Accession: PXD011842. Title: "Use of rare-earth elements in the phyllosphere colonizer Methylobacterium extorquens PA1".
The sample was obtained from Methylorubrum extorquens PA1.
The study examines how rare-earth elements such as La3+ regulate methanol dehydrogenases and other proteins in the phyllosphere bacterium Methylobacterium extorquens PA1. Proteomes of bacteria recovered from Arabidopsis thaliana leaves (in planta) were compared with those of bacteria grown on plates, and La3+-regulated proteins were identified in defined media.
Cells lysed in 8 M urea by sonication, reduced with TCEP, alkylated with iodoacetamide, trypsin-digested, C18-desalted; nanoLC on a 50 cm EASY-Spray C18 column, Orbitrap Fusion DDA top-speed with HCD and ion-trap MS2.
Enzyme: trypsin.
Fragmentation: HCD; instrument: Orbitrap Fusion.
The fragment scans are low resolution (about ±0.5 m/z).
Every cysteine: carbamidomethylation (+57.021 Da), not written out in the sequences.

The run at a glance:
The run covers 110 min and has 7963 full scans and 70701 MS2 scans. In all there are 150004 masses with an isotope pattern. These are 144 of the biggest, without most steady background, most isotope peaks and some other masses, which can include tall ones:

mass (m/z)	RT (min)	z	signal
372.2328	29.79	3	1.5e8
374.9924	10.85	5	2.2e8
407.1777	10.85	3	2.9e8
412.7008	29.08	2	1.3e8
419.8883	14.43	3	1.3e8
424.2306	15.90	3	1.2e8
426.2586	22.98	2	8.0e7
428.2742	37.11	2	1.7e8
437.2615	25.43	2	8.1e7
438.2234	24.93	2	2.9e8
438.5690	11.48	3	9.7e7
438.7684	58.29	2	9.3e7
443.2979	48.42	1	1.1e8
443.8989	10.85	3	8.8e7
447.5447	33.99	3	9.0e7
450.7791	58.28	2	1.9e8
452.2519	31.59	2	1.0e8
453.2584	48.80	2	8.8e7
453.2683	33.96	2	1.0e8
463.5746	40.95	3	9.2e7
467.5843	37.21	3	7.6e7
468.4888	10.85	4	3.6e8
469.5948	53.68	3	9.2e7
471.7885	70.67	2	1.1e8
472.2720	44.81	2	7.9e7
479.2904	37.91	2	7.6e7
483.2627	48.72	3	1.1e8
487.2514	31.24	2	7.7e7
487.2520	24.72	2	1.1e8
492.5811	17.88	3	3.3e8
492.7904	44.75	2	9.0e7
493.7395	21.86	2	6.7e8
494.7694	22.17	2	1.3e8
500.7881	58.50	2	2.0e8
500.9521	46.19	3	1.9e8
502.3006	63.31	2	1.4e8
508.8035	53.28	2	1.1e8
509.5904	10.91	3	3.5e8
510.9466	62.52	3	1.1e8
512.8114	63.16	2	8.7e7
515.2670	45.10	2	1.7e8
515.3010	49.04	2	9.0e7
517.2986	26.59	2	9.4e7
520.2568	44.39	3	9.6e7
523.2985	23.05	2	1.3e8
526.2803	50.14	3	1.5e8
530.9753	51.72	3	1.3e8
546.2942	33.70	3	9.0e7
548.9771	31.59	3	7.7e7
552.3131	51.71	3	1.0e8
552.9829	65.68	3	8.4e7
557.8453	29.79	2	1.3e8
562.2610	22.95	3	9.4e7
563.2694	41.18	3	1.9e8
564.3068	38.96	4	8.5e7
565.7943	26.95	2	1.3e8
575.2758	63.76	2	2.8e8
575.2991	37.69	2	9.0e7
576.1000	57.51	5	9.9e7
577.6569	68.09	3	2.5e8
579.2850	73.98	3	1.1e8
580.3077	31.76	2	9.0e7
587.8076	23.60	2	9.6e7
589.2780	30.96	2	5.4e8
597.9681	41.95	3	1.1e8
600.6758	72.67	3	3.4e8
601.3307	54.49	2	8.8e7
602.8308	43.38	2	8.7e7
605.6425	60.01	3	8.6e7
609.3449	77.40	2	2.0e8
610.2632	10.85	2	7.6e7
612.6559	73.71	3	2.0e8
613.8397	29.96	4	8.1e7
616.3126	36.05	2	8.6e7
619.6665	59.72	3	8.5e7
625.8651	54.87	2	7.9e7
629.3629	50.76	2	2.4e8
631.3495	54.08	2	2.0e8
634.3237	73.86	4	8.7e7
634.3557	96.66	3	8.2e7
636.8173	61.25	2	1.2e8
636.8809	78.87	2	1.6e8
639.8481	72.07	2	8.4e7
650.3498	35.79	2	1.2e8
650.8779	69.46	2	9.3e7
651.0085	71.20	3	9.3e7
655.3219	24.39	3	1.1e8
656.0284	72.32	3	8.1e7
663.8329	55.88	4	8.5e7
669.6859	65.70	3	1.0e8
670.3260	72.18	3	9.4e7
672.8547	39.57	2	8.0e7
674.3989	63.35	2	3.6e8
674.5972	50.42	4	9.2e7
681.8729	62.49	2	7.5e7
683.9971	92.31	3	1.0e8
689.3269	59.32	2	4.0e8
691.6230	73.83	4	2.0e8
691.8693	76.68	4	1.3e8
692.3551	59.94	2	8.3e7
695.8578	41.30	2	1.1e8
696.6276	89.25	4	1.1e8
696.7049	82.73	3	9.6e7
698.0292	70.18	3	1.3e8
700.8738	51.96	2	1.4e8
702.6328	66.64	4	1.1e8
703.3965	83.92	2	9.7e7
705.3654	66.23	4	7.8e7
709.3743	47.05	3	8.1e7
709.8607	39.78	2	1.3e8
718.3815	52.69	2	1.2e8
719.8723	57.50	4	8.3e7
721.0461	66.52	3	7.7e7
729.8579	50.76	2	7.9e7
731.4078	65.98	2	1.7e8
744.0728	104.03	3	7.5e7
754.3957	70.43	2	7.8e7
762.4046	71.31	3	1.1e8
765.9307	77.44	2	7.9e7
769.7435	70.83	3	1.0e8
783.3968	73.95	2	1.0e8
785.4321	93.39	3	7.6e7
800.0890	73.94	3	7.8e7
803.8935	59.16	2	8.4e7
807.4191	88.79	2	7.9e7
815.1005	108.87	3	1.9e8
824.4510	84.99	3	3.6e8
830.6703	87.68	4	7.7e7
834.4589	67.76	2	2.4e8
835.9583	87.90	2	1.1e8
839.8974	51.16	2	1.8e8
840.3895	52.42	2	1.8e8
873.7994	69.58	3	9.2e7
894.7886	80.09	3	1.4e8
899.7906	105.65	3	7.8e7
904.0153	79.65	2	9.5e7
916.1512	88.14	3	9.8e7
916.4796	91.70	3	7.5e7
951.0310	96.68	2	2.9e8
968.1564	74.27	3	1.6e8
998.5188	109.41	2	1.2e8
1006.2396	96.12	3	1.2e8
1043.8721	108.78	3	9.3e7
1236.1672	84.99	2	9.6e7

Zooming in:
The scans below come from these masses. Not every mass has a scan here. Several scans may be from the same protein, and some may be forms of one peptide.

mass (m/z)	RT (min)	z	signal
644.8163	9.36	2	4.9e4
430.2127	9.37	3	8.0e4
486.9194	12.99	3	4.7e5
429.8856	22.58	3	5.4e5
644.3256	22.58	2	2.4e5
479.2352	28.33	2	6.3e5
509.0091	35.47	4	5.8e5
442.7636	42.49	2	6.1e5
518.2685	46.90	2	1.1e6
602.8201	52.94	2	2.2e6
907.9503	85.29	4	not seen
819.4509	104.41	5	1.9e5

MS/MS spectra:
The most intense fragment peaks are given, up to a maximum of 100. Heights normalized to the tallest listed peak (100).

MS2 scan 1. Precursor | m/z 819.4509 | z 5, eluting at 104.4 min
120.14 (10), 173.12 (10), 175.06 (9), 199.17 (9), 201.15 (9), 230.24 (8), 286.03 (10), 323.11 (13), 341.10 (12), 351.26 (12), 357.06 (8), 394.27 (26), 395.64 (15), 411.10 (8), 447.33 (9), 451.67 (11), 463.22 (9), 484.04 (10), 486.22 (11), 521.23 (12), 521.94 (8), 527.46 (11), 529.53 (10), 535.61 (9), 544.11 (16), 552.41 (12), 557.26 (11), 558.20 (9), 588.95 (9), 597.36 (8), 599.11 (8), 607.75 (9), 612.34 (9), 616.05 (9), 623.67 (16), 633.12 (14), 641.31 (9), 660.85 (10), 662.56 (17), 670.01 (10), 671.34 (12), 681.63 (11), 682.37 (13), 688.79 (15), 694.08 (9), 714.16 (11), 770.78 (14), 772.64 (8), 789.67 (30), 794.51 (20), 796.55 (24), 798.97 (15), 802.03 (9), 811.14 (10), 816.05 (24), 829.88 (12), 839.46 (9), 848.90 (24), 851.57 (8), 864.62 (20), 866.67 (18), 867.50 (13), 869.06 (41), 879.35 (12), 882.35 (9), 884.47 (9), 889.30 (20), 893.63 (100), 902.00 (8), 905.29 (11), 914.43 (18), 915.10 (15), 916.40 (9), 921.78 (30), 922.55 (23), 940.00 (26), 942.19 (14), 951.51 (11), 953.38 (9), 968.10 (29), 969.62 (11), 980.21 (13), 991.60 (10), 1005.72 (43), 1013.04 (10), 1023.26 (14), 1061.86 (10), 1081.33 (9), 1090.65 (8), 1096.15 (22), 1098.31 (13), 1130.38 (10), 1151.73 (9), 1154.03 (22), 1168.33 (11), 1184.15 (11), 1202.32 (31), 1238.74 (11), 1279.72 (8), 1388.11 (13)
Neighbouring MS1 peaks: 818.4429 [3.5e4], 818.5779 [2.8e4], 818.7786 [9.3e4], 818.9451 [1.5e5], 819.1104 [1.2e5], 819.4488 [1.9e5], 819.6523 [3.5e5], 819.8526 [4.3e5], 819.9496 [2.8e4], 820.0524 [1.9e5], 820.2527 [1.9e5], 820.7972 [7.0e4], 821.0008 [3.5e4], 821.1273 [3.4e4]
Possible identities:
1) AGPNAIVALNHVSFLDAPLALSLLDKEPVFAIDHGIAQR [98%]
From: Putative bifunctional protein (Aas-like): 2-acylglycerophosphoethanolamine acyltransferase and Acyl-acyl carrier protein synthetase (TK0001_4507, A0A2N9AUV6, Methylorubrum extorquens)
Annotation: 681.63 -> y6 | 796.55 -> y7 +D | 1061.86 -> y19++ | 1154.03 -> y21++ +LA | 1202.32 -> y22++ +P | 921.78 -> b10 | 951.51 -> b19++ | 527.46 -> y5-NH3 | 789.67 -> b9-H2O | 893.63 -> a10 | 120.14 -> Imm-F

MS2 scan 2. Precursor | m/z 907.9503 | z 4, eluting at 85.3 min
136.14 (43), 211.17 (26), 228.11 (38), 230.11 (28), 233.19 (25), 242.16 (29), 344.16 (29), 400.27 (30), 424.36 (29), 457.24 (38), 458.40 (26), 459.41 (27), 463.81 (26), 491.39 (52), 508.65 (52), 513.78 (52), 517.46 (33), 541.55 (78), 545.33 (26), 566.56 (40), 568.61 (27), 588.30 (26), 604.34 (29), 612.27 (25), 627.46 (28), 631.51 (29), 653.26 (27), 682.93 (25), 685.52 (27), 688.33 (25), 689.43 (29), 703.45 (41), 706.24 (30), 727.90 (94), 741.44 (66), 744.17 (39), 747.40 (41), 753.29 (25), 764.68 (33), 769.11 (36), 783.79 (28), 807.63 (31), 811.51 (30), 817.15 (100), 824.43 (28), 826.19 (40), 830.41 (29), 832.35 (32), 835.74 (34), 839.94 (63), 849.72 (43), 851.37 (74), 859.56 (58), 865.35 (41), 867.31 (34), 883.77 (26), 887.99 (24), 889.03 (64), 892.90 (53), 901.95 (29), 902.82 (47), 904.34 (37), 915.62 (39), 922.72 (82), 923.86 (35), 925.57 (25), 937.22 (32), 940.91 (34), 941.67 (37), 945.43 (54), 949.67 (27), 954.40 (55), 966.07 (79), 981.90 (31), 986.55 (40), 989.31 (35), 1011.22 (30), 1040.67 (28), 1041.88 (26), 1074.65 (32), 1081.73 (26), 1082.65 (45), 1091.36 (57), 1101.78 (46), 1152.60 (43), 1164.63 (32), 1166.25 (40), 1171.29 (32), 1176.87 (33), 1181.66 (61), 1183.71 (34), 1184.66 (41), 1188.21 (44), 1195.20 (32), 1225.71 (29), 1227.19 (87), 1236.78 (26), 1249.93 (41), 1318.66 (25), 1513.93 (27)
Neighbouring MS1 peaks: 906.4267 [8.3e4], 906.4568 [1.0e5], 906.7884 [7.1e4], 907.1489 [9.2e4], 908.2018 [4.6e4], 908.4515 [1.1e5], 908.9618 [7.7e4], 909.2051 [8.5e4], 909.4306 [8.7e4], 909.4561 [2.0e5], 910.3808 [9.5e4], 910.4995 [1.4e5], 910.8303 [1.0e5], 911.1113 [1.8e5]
Possible identities: no peptide assigned

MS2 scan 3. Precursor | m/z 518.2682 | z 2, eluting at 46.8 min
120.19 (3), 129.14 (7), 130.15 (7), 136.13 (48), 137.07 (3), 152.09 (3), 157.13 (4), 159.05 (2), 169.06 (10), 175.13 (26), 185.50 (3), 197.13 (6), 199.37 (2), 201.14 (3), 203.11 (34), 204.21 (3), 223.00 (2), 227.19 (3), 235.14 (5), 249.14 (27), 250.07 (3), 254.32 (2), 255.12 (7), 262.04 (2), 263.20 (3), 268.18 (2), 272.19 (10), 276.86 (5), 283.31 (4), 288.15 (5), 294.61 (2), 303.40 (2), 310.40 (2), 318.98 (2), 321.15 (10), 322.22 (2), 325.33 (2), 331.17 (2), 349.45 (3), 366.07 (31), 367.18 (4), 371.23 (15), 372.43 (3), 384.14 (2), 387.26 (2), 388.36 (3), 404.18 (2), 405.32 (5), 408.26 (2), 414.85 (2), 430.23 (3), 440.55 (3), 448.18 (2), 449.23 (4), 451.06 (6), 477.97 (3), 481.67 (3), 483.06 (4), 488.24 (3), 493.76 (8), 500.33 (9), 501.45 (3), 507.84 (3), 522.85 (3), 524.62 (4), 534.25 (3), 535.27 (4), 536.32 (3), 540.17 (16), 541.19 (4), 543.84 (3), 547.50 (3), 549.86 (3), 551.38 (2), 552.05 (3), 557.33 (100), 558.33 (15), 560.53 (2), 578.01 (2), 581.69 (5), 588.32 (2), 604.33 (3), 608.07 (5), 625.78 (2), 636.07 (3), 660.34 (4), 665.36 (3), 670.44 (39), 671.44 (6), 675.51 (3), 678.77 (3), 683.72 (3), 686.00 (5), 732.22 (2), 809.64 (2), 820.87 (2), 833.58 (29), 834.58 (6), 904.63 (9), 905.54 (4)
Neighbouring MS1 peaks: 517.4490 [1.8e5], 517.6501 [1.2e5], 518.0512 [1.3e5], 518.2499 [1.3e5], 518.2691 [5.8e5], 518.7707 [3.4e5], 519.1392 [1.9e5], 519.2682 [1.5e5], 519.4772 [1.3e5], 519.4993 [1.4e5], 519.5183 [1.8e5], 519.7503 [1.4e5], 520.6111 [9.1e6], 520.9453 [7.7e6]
Possible identities:
1) MAYIGEVPR [99%]
From: Methionine aminopeptidase (map, A0AAX3WL70, Methylorubrum extorquens)
Annotation: 272.19 -> y2 +PR | 371.23 -> y3 +V | 500.33 -> y4 +E | 557.33 -> y5 +G | 670.44 -> y6 +I | 833.58 -> y7 +Y | 904.63 -> y8 +A | 203.11 -> b2 +MA | 366.07 -> b3 +Y | 665.36 -> b6 +IGE | 157.13 -> y1-H2O | 175.13 -> y1 or a2 | 136.13 -> Imm-Y | 367.18 -> b3 isotope | 501.45 -> y4 isotope | 558.33 -> y5 isotope | 671.44 -> y6 isotope | 834.58 -> y7 isotope | 905.54 -> y8 isotope

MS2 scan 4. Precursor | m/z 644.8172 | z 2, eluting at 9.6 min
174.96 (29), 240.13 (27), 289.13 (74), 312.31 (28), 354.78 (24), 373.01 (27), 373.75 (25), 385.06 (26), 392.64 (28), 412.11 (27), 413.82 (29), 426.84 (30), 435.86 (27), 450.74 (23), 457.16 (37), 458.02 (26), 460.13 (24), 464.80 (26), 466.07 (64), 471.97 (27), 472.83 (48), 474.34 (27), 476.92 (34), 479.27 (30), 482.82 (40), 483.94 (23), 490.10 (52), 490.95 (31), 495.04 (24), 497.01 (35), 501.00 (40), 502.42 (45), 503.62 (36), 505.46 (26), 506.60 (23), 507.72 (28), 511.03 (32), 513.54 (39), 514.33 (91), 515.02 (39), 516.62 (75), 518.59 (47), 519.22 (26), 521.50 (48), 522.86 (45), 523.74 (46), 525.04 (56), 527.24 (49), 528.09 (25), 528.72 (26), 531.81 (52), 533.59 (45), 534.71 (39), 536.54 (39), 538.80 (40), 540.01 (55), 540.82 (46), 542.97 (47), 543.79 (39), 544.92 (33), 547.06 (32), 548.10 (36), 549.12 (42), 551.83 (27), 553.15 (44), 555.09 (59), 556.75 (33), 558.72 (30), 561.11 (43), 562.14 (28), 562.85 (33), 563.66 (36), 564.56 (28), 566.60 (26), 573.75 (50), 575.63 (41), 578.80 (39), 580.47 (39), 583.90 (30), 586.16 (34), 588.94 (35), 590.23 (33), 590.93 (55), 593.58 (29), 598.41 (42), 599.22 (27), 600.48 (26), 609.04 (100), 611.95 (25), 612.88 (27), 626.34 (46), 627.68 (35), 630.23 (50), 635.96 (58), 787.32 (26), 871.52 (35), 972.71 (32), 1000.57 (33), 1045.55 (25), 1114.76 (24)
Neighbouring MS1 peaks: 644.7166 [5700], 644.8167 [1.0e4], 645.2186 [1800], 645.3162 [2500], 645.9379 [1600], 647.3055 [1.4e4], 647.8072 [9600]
Possible identities:
1) SREEQAVAEGGR [85%]
From: Methionine aminopeptidase (map, A0AAX3WL70, Methylorubrum extorquens)
Annotation: 174.96 -> y1 +R | 289.13 -> y3 +GG | 787.32 -> y8 | 1045.55 -> y10 +EE | 373.01 -> b3 +SRE | 630.23 -> b5 +EQ | 871.52 -> b8 +AVA | 1000.57 -> b9 +E | 474.34 -> a4 | 635.96 -> precursor-H2O++

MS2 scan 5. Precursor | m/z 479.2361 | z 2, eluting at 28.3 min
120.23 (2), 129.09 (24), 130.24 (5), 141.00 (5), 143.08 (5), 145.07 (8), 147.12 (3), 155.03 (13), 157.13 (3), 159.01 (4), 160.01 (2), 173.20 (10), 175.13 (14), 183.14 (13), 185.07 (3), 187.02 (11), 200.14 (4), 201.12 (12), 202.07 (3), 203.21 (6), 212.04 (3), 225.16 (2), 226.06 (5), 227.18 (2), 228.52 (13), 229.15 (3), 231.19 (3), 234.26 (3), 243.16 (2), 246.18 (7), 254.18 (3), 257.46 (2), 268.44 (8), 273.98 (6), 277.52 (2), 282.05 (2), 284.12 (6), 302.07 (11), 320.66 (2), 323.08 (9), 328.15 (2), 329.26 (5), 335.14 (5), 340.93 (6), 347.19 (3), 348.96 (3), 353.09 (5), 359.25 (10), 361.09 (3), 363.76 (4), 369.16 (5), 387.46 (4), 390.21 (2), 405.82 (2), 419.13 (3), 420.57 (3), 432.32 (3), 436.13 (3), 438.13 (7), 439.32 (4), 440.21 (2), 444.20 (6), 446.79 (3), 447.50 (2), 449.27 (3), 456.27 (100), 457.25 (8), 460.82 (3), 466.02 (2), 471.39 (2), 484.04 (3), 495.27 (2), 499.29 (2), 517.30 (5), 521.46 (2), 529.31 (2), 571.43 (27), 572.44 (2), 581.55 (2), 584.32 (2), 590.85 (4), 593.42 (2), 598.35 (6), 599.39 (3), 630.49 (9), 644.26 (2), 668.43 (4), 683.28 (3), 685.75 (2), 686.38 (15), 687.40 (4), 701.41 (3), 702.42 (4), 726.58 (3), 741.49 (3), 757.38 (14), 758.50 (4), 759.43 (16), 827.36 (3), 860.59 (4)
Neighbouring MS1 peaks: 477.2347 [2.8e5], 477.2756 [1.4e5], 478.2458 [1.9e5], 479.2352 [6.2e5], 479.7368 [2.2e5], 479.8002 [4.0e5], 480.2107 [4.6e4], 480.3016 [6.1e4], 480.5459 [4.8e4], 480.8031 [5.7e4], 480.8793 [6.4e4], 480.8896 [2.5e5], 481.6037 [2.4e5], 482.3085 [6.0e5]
Possible identities:
1) EAADDPLAR [99%]
From: Ergothioneine biosynthesis protein EgtB (egtB, A0AAX3WA06, Methylorubrum extorquens)
Annotation: 175.13 -> y1 +R | 246.18 -> y2 +A | 359.25 -> y3 +L | 456.27 -> y4 +P | 571.43 -> y5 +D | 686.38 -> y6 +D | 757.38 -> y7 +A | 201.12 -> b2 +EA | 157.13 -> y1-H2O | 183.14 -> b2-H2O | 254.18 -> b3-H2O | 369.16 -> b4-H2O | 173.20 -> a2 | 457.25 -> y4 isotope | 572.44 -> y5 isotope | 687.40 -> y6 isotope | 758.50 -> y7 isotope

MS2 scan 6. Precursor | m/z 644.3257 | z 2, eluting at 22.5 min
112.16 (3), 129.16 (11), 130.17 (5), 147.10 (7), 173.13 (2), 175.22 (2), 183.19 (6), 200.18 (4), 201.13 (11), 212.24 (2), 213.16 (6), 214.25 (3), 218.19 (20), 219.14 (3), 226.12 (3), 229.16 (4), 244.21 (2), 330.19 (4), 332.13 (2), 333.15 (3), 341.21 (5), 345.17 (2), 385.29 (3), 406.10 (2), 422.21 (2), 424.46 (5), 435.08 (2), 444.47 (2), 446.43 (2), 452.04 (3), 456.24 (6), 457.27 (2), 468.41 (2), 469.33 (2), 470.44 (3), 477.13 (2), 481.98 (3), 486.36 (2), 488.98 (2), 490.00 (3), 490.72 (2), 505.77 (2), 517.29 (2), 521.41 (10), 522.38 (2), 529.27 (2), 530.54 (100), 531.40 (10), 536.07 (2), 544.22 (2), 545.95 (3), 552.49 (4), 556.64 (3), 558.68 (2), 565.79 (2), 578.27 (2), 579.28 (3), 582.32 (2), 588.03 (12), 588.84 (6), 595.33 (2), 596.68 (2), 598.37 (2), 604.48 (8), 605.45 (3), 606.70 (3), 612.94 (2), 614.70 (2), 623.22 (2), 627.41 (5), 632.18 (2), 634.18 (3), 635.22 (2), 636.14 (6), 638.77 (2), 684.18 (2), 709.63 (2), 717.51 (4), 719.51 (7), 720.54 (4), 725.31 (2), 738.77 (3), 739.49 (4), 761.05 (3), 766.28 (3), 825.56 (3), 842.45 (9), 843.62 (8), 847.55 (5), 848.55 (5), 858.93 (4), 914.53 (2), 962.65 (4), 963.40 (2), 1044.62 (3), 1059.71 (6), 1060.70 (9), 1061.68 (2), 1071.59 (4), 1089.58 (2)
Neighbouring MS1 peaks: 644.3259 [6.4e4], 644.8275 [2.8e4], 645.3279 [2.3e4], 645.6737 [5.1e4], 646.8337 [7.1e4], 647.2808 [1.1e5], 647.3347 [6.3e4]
Possible identities:
1) LDPDKDGTLDAK [99%]
From: Calcium-binding protein (BK022_10105, A0A1S1P9W6, Methylorubrum extorquens)
Annotation: 147.10 -> y1 +K | 218.19 -> y2 +A | 333.15 -> y3 +D | 446.43 -> y4 +L | 604.48 -> y6 +GT | 719.51 -> y7 +D | 847.55 -> y8 +K | 962.65 -> y9 +D | 1059.71 -> y10 +P | 530.54 -> y10++ | 588.03 -> y11++ +D | 229.16 -> b2 +LD | 842.45 -> b8 | 129.16 -> y1-H2O | 200.18 -> y2-H2O | 521.41 -> y10-H2O++ | 552.49 -> b5-NH3 | 201.13 -> a2 or y2-NH3 | 605.45 -> y6 isotope

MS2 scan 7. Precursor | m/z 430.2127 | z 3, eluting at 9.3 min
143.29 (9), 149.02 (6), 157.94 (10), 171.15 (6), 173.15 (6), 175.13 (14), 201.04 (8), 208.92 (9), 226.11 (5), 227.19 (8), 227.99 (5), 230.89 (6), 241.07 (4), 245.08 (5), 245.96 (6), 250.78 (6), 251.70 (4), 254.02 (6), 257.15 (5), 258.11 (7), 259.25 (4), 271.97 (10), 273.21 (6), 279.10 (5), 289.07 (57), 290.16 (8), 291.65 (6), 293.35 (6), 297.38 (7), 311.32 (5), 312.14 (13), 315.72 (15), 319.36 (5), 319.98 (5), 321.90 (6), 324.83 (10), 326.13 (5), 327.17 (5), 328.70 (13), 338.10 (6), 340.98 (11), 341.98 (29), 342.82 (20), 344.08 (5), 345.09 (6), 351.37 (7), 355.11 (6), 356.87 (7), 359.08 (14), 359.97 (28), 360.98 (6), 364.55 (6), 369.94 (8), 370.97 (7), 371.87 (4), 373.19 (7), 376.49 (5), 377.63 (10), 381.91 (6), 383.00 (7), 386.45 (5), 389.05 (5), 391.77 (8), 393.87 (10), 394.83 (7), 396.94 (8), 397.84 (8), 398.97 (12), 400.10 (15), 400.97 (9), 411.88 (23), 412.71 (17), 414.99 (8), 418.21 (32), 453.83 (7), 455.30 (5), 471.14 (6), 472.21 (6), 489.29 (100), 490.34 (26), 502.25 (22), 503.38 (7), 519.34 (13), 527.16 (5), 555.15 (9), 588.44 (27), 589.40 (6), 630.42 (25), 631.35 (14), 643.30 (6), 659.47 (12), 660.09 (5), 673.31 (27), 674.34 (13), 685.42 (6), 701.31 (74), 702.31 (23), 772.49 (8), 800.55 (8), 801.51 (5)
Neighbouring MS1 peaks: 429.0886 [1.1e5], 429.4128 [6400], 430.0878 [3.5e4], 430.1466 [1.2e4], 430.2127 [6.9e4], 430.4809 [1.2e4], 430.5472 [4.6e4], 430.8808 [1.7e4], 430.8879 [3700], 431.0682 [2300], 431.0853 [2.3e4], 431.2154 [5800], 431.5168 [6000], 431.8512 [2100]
Same neutral mass as scan 4, at another charge and at about the same time. The peaks in common include scan 4's b3, b5, y1 and y3.
Possible identities:
1) SREEQAVAEGGR [99%]
From: Methionine aminopeptidase (map, A0AAX3WL70, Methylorubrum extorquens)
Annotation: 175.13 -> y1 +R | 289.07 -> y3 +GG | 418.21 -> y4 +E | 489.29 -> y5 +A | 588.44 -> y6 +V | 659.47 -> y7 +A | 373.19 -> b3 +SRE | 502.25 -> b4 +E | 630.42 -> b5 +Q | 315.72 -> b5++ | 701.31 -> b6 +A | 800.55 -> b7 +V | 226.11 -> b2-H2O | 490.34 -> y5 isotope | 503.38 -> b4 isotope | 589.40 -> y6 isotope | 702.31 -> b6 isotope | 801.51 -> b7 isotope

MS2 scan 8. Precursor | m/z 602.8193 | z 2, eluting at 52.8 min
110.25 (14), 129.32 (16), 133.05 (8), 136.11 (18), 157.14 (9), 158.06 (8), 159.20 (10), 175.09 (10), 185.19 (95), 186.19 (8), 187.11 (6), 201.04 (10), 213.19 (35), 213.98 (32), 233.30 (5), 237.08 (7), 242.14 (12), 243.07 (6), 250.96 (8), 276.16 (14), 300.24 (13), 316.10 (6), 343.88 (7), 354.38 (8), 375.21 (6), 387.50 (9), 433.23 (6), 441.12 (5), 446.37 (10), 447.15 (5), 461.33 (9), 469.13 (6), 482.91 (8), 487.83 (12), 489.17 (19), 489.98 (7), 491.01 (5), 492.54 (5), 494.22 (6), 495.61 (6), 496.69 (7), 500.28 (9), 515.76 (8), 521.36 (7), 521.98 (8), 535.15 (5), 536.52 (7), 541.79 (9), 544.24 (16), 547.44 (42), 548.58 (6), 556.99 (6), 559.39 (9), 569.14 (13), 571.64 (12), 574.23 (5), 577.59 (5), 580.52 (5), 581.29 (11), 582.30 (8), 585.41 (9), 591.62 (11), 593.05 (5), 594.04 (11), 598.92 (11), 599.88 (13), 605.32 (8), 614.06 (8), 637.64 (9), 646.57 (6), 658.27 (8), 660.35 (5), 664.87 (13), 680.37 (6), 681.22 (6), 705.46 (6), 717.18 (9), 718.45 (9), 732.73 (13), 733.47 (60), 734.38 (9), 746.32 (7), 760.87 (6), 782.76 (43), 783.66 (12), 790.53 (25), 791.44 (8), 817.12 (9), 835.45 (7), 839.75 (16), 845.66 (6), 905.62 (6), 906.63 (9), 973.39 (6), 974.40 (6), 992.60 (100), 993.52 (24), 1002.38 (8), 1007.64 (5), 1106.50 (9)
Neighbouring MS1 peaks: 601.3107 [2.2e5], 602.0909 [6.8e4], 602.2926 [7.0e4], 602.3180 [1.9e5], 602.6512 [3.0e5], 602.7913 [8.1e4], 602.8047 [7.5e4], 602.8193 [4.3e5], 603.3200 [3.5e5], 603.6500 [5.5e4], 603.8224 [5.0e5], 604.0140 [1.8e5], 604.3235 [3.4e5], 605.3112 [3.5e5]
Possible identities:
1) VLSDGWTAVTR [99%]
From: Methionine aminopeptidase (map, A0AAX3WL70, Methylorubrum extorquens)
Annotation: 175.09 -> y1 +R | 276.16 -> y2 +T | 375.21 -> y3 +V | 446.37 -> y4 +A | 547.44 -> y5 +T | 733.47 -> y6 +W | 790.53 -> y7 +G | 905.62 -> y8 +D | 992.60 -> y9 +S | 213.19 -> b2 +VL | 300.24 -> b3 +S | 658.27 -> b6 +DGW | 157.14 -> y1-H2O | 185.19 -> a2 | 594.04 -> precursor-H2O++ | 159.20 -> Imm-W | 548.58 -> y5 isotope | 734.38 -> y6 isotope | 791.44 -> y7 isotope | 993.52 -> y9 isotope

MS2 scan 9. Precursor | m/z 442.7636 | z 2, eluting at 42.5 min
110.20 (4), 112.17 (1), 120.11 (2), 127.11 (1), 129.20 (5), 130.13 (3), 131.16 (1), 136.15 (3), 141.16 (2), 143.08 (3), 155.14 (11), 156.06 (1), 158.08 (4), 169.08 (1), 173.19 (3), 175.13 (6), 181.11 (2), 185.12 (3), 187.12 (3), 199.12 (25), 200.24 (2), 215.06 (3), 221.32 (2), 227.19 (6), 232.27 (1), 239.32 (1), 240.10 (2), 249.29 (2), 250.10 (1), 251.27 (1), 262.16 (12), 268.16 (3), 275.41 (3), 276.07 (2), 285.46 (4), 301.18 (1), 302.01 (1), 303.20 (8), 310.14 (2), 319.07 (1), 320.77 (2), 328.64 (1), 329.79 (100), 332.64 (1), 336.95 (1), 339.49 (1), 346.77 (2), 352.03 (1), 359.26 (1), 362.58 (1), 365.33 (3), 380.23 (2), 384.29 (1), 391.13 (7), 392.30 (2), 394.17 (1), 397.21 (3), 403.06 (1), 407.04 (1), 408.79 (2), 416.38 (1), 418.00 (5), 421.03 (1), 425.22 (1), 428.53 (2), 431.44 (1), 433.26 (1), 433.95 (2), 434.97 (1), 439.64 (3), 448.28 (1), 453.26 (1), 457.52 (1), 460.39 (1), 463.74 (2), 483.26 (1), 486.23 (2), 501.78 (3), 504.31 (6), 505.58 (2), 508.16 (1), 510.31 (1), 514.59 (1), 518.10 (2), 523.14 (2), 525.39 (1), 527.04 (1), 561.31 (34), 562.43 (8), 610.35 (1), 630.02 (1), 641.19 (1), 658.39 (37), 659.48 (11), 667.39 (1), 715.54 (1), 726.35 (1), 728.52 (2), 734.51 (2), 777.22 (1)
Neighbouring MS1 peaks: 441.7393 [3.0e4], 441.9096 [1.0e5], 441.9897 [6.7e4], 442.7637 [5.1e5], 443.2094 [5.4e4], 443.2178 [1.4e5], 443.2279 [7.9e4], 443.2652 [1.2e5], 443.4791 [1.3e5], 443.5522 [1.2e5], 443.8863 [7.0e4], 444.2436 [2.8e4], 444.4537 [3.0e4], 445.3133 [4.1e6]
Possible identities:
1) LLPGIESR [95%]
From: Putative bifunctional protein (Aas-like): 2-acylglycerophosphoethanolamine acyltransferase and Acyl-acyl carrier protein synthetase (TK0001_4507, A0A2N9AUV6, Methylorubrum extorquens)
Annotation: 175.13 -> y1 +R | 262.16 -> y2 +S | 391.13 -> y3 +E | 504.31 -> y4 +I | 561.31 -> y5 +G | 658.39 -> y6 +P | 329.79 -> y6++ | 227.19 -> b2 +LL | 158.08 -> y1-NH3 | 199.12 -> a2 | 392.30 -> y3 isotope | 562.43 -> y5 isotope | 659.48 -> y6 isotope

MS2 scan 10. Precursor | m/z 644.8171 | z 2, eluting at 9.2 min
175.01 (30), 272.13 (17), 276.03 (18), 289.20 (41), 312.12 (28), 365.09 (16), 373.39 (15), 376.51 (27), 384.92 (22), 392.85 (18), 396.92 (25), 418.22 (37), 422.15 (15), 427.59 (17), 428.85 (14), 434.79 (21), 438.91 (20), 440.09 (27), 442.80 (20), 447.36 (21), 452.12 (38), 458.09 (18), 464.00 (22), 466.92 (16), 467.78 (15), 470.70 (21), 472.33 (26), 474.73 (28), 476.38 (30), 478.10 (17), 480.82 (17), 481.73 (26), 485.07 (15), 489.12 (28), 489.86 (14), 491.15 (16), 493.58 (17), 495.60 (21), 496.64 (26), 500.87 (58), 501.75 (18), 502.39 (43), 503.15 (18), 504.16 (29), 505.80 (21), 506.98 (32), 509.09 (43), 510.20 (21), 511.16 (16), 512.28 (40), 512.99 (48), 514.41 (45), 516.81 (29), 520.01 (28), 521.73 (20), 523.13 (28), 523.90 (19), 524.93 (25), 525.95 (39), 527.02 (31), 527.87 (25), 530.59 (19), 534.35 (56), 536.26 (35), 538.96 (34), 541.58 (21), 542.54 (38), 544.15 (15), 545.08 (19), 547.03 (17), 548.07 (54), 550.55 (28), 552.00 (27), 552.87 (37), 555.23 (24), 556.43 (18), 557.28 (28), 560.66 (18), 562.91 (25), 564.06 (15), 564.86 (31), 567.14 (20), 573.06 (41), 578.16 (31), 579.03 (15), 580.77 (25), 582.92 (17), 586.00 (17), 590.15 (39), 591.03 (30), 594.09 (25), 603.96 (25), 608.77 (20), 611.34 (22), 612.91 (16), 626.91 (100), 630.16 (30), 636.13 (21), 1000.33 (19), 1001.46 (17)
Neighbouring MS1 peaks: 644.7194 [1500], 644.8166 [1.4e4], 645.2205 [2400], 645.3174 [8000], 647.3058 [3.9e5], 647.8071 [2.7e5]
Same precursor as scan 4 and at about the same time. Recurring here: scan 4's b3, b5, y1 and y3.
Possible identities:
1) SREEQAVAEGGR [98%]
From: Methionine aminopeptidase (map, A0AAX3WL70, Methylorubrum extorquens)
Annotation: 175.01 -> y1 +R | 289.20 -> y3 +GG | 418.22 -> y4 +E | 489.12 -> y5 +A | 373.39 -> b3 +SRE | 502.39 -> b4 +E | 630.16 -> b5 +Q | 500.87 -> b9++ | 636.13 -> precursor-H2O++

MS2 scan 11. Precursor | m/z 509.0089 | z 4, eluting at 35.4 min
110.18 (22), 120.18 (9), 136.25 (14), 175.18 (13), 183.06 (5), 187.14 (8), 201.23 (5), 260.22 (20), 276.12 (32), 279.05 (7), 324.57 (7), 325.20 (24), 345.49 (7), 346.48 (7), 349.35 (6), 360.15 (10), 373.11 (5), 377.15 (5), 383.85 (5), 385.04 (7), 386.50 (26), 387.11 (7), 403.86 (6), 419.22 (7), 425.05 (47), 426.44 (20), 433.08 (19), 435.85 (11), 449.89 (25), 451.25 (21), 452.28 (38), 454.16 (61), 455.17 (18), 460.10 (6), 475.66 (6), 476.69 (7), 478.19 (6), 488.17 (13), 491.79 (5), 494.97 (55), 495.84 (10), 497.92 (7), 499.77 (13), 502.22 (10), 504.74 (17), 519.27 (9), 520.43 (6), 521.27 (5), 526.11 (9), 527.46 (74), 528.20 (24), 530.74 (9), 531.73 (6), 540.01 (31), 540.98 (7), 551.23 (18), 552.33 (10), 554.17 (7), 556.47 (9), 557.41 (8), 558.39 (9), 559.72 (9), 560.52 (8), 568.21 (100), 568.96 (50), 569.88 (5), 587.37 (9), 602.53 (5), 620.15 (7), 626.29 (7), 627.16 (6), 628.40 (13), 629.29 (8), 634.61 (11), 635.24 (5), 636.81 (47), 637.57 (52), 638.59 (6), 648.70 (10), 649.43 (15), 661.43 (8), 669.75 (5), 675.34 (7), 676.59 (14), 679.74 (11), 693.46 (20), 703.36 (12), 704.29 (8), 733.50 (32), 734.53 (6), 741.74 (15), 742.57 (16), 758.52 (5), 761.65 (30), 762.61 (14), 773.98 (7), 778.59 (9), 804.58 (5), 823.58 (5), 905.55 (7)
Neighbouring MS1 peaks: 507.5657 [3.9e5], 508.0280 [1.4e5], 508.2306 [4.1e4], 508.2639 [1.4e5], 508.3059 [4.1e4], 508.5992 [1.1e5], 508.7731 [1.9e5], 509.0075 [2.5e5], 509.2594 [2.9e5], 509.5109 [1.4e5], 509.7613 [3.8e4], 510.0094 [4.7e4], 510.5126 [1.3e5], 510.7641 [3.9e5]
Possible identities:
1) RAPEPPIHGPEGFEGMRR [99%]
From: Methionine aminopeptidase (map, A0AAX3WL70, Methylorubrum extorquens)
Annotation: 175.18 -> y1 +R | 519.27 -> y4 +GMR | 260.22 -> y4++ | 540.01 -> y9++ | 568.21 -> y10++ +G | 636.81 -> y11++ +H | 425.05 -> y11+++ | 741.74 -> y13++ +PI | 494.97 -> y13+++ | 325.20 -> b3 +RAP | 454.16 -> b4 +E | 551.23 -> b5 +P | 276.12 -> b5++ | 761.65 -> b7 +PI | 449.89 -> b8++ +H | 478.19 -> b9++ +G | 502.22 -> y4-NH3 | 693.46 -> y12++ or b13++ | 504.74 -> precursor-H2O++++ | 110.18 -> Imm-H | 120.18 -> Imm-F | 455.17 -> b4 isotope | 762.61 -> b7 isotope

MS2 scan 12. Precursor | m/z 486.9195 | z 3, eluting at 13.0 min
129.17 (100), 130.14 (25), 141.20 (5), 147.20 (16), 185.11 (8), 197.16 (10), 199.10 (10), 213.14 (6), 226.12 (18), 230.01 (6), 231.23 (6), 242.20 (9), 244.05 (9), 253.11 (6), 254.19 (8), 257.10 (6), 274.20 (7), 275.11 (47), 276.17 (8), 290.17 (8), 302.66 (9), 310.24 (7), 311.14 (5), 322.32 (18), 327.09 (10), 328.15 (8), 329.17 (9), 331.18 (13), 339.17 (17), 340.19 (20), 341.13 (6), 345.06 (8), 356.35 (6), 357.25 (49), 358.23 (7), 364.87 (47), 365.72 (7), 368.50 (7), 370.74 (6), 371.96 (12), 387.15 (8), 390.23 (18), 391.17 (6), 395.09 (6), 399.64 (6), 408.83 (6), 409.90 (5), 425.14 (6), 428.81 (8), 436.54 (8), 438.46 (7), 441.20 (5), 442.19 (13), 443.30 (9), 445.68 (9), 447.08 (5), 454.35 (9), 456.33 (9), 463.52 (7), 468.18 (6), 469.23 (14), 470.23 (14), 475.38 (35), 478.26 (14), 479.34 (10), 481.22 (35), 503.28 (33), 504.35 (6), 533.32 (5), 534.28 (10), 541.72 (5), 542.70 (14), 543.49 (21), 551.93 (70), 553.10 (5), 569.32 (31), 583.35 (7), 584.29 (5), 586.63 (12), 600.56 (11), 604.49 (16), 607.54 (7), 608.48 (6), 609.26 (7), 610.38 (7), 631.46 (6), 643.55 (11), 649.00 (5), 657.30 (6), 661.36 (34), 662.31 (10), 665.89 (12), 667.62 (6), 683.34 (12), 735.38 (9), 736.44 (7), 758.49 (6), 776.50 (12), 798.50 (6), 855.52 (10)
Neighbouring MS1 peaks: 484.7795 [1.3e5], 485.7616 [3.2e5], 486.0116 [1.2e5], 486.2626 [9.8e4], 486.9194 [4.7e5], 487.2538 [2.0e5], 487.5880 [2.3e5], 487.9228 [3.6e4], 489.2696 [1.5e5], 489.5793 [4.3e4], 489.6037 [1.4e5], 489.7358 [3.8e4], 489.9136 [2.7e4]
Possible identities:
1) KLDPDNDGTLDKK [99%]
From: Calcium-binding protein (BK022_10105, A0A1S1P9W6, Methylorubrum extorquens)
Annotation: 147.20 -> y1 +K | 275.11 -> y2 +K | 390.23 -> y3 +D | 604.49 -> y5 +TL | 302.66 -> y5++ | 661.36 -> y6 +G | 331.18 -> y6++ | 776.50 -> y7 +D | 445.68 -> y8++ +N | 551.93 -> y10++ +PD | 609.26 -> y11++ +D | 665.89 -> y12++ +L | 242.20 -> b2 +KL | 357.25 -> b3 +D | 454.35 -> b4 +P | 569.32 -> b5 +D | 683.34 -> b6 +N | 798.50 -> b7 +D | 855.52 -> b8 +G | 129.17 -> y1-H2O | 339.17 -> b3-H2O | 340.19 -> b3-NH3 | 503.28 -> y4 or y9++ | 481.22 -> precursor-H2O+++ | 358.23 -> b3 isotope | 391.17 -> y3 isotope | 662.31 -> y6 isotope

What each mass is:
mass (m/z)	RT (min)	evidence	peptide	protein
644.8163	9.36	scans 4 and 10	SREEQAVAEGGR	map
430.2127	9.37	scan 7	SREEQAVAEGGR	map
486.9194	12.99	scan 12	KLDPDNDGTLDKK	Calcium-binding protein (A0A1S1P9W6)
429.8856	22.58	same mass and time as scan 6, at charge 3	LDPDKDGTLDAK	Calcium-binding protein (A0A1S1P9W6)
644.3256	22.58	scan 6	LDPDKDGTLDAK	Calcium-binding protein (A0A1S1P9W6)
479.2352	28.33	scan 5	EAADDPLAR	egtB
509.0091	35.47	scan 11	RAPEPPIHGPEGFEGMRR	map
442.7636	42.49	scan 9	LLPGIESR	Putative bifunctional protein (Aas-like): 2-acylglycerophosphoethanolamine acyltransferase and Acyl-acyl carrier protein synthetase (A0A2N9AUV6)
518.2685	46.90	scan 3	MAYIGEVPR	map
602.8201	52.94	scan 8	VLSDGWTAVTR	map
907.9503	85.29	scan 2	unknown	-
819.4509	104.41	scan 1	AGPNAIVALNHVSFLDAPLALSLLDKEPVFAIDHGIAQR	Putative bifunctional protein (Aas-like): 2-acylglycerophosphoethanolamine acyltransferase and Acyl-acyl carrier protein synthetase (A0A2N9AUV6)

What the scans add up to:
- Scans 1 and 9: 2 peptides of Putative bifunctional protein (Aas-like): 2-acylglycerophosphoethanolamine acyltransferase and Acyl-acyl carrier protein synthetase (TK0001_4507, A0A2N9AUV6, Methylorubrum extorquens). These scans cover residues 451-489 and 962-969 of its 1138 residues.
- Scans 3, 4, 7, 8, 10 and 11: 4 peptides of Methionine aminopeptidase (map, A0AAX3WL70, Methylorubrum extorquens). These scans cover residues 2-31, 125-133 and 229-239 of its 284 residues.
- Scans 6 and 12: 2 peptides of Calcium-binding protein (BK022_10105, A0A1S1P9W6, Methylorubrum extorquens). These scans cover residues 58-69 and 82-94 of its 133 residues.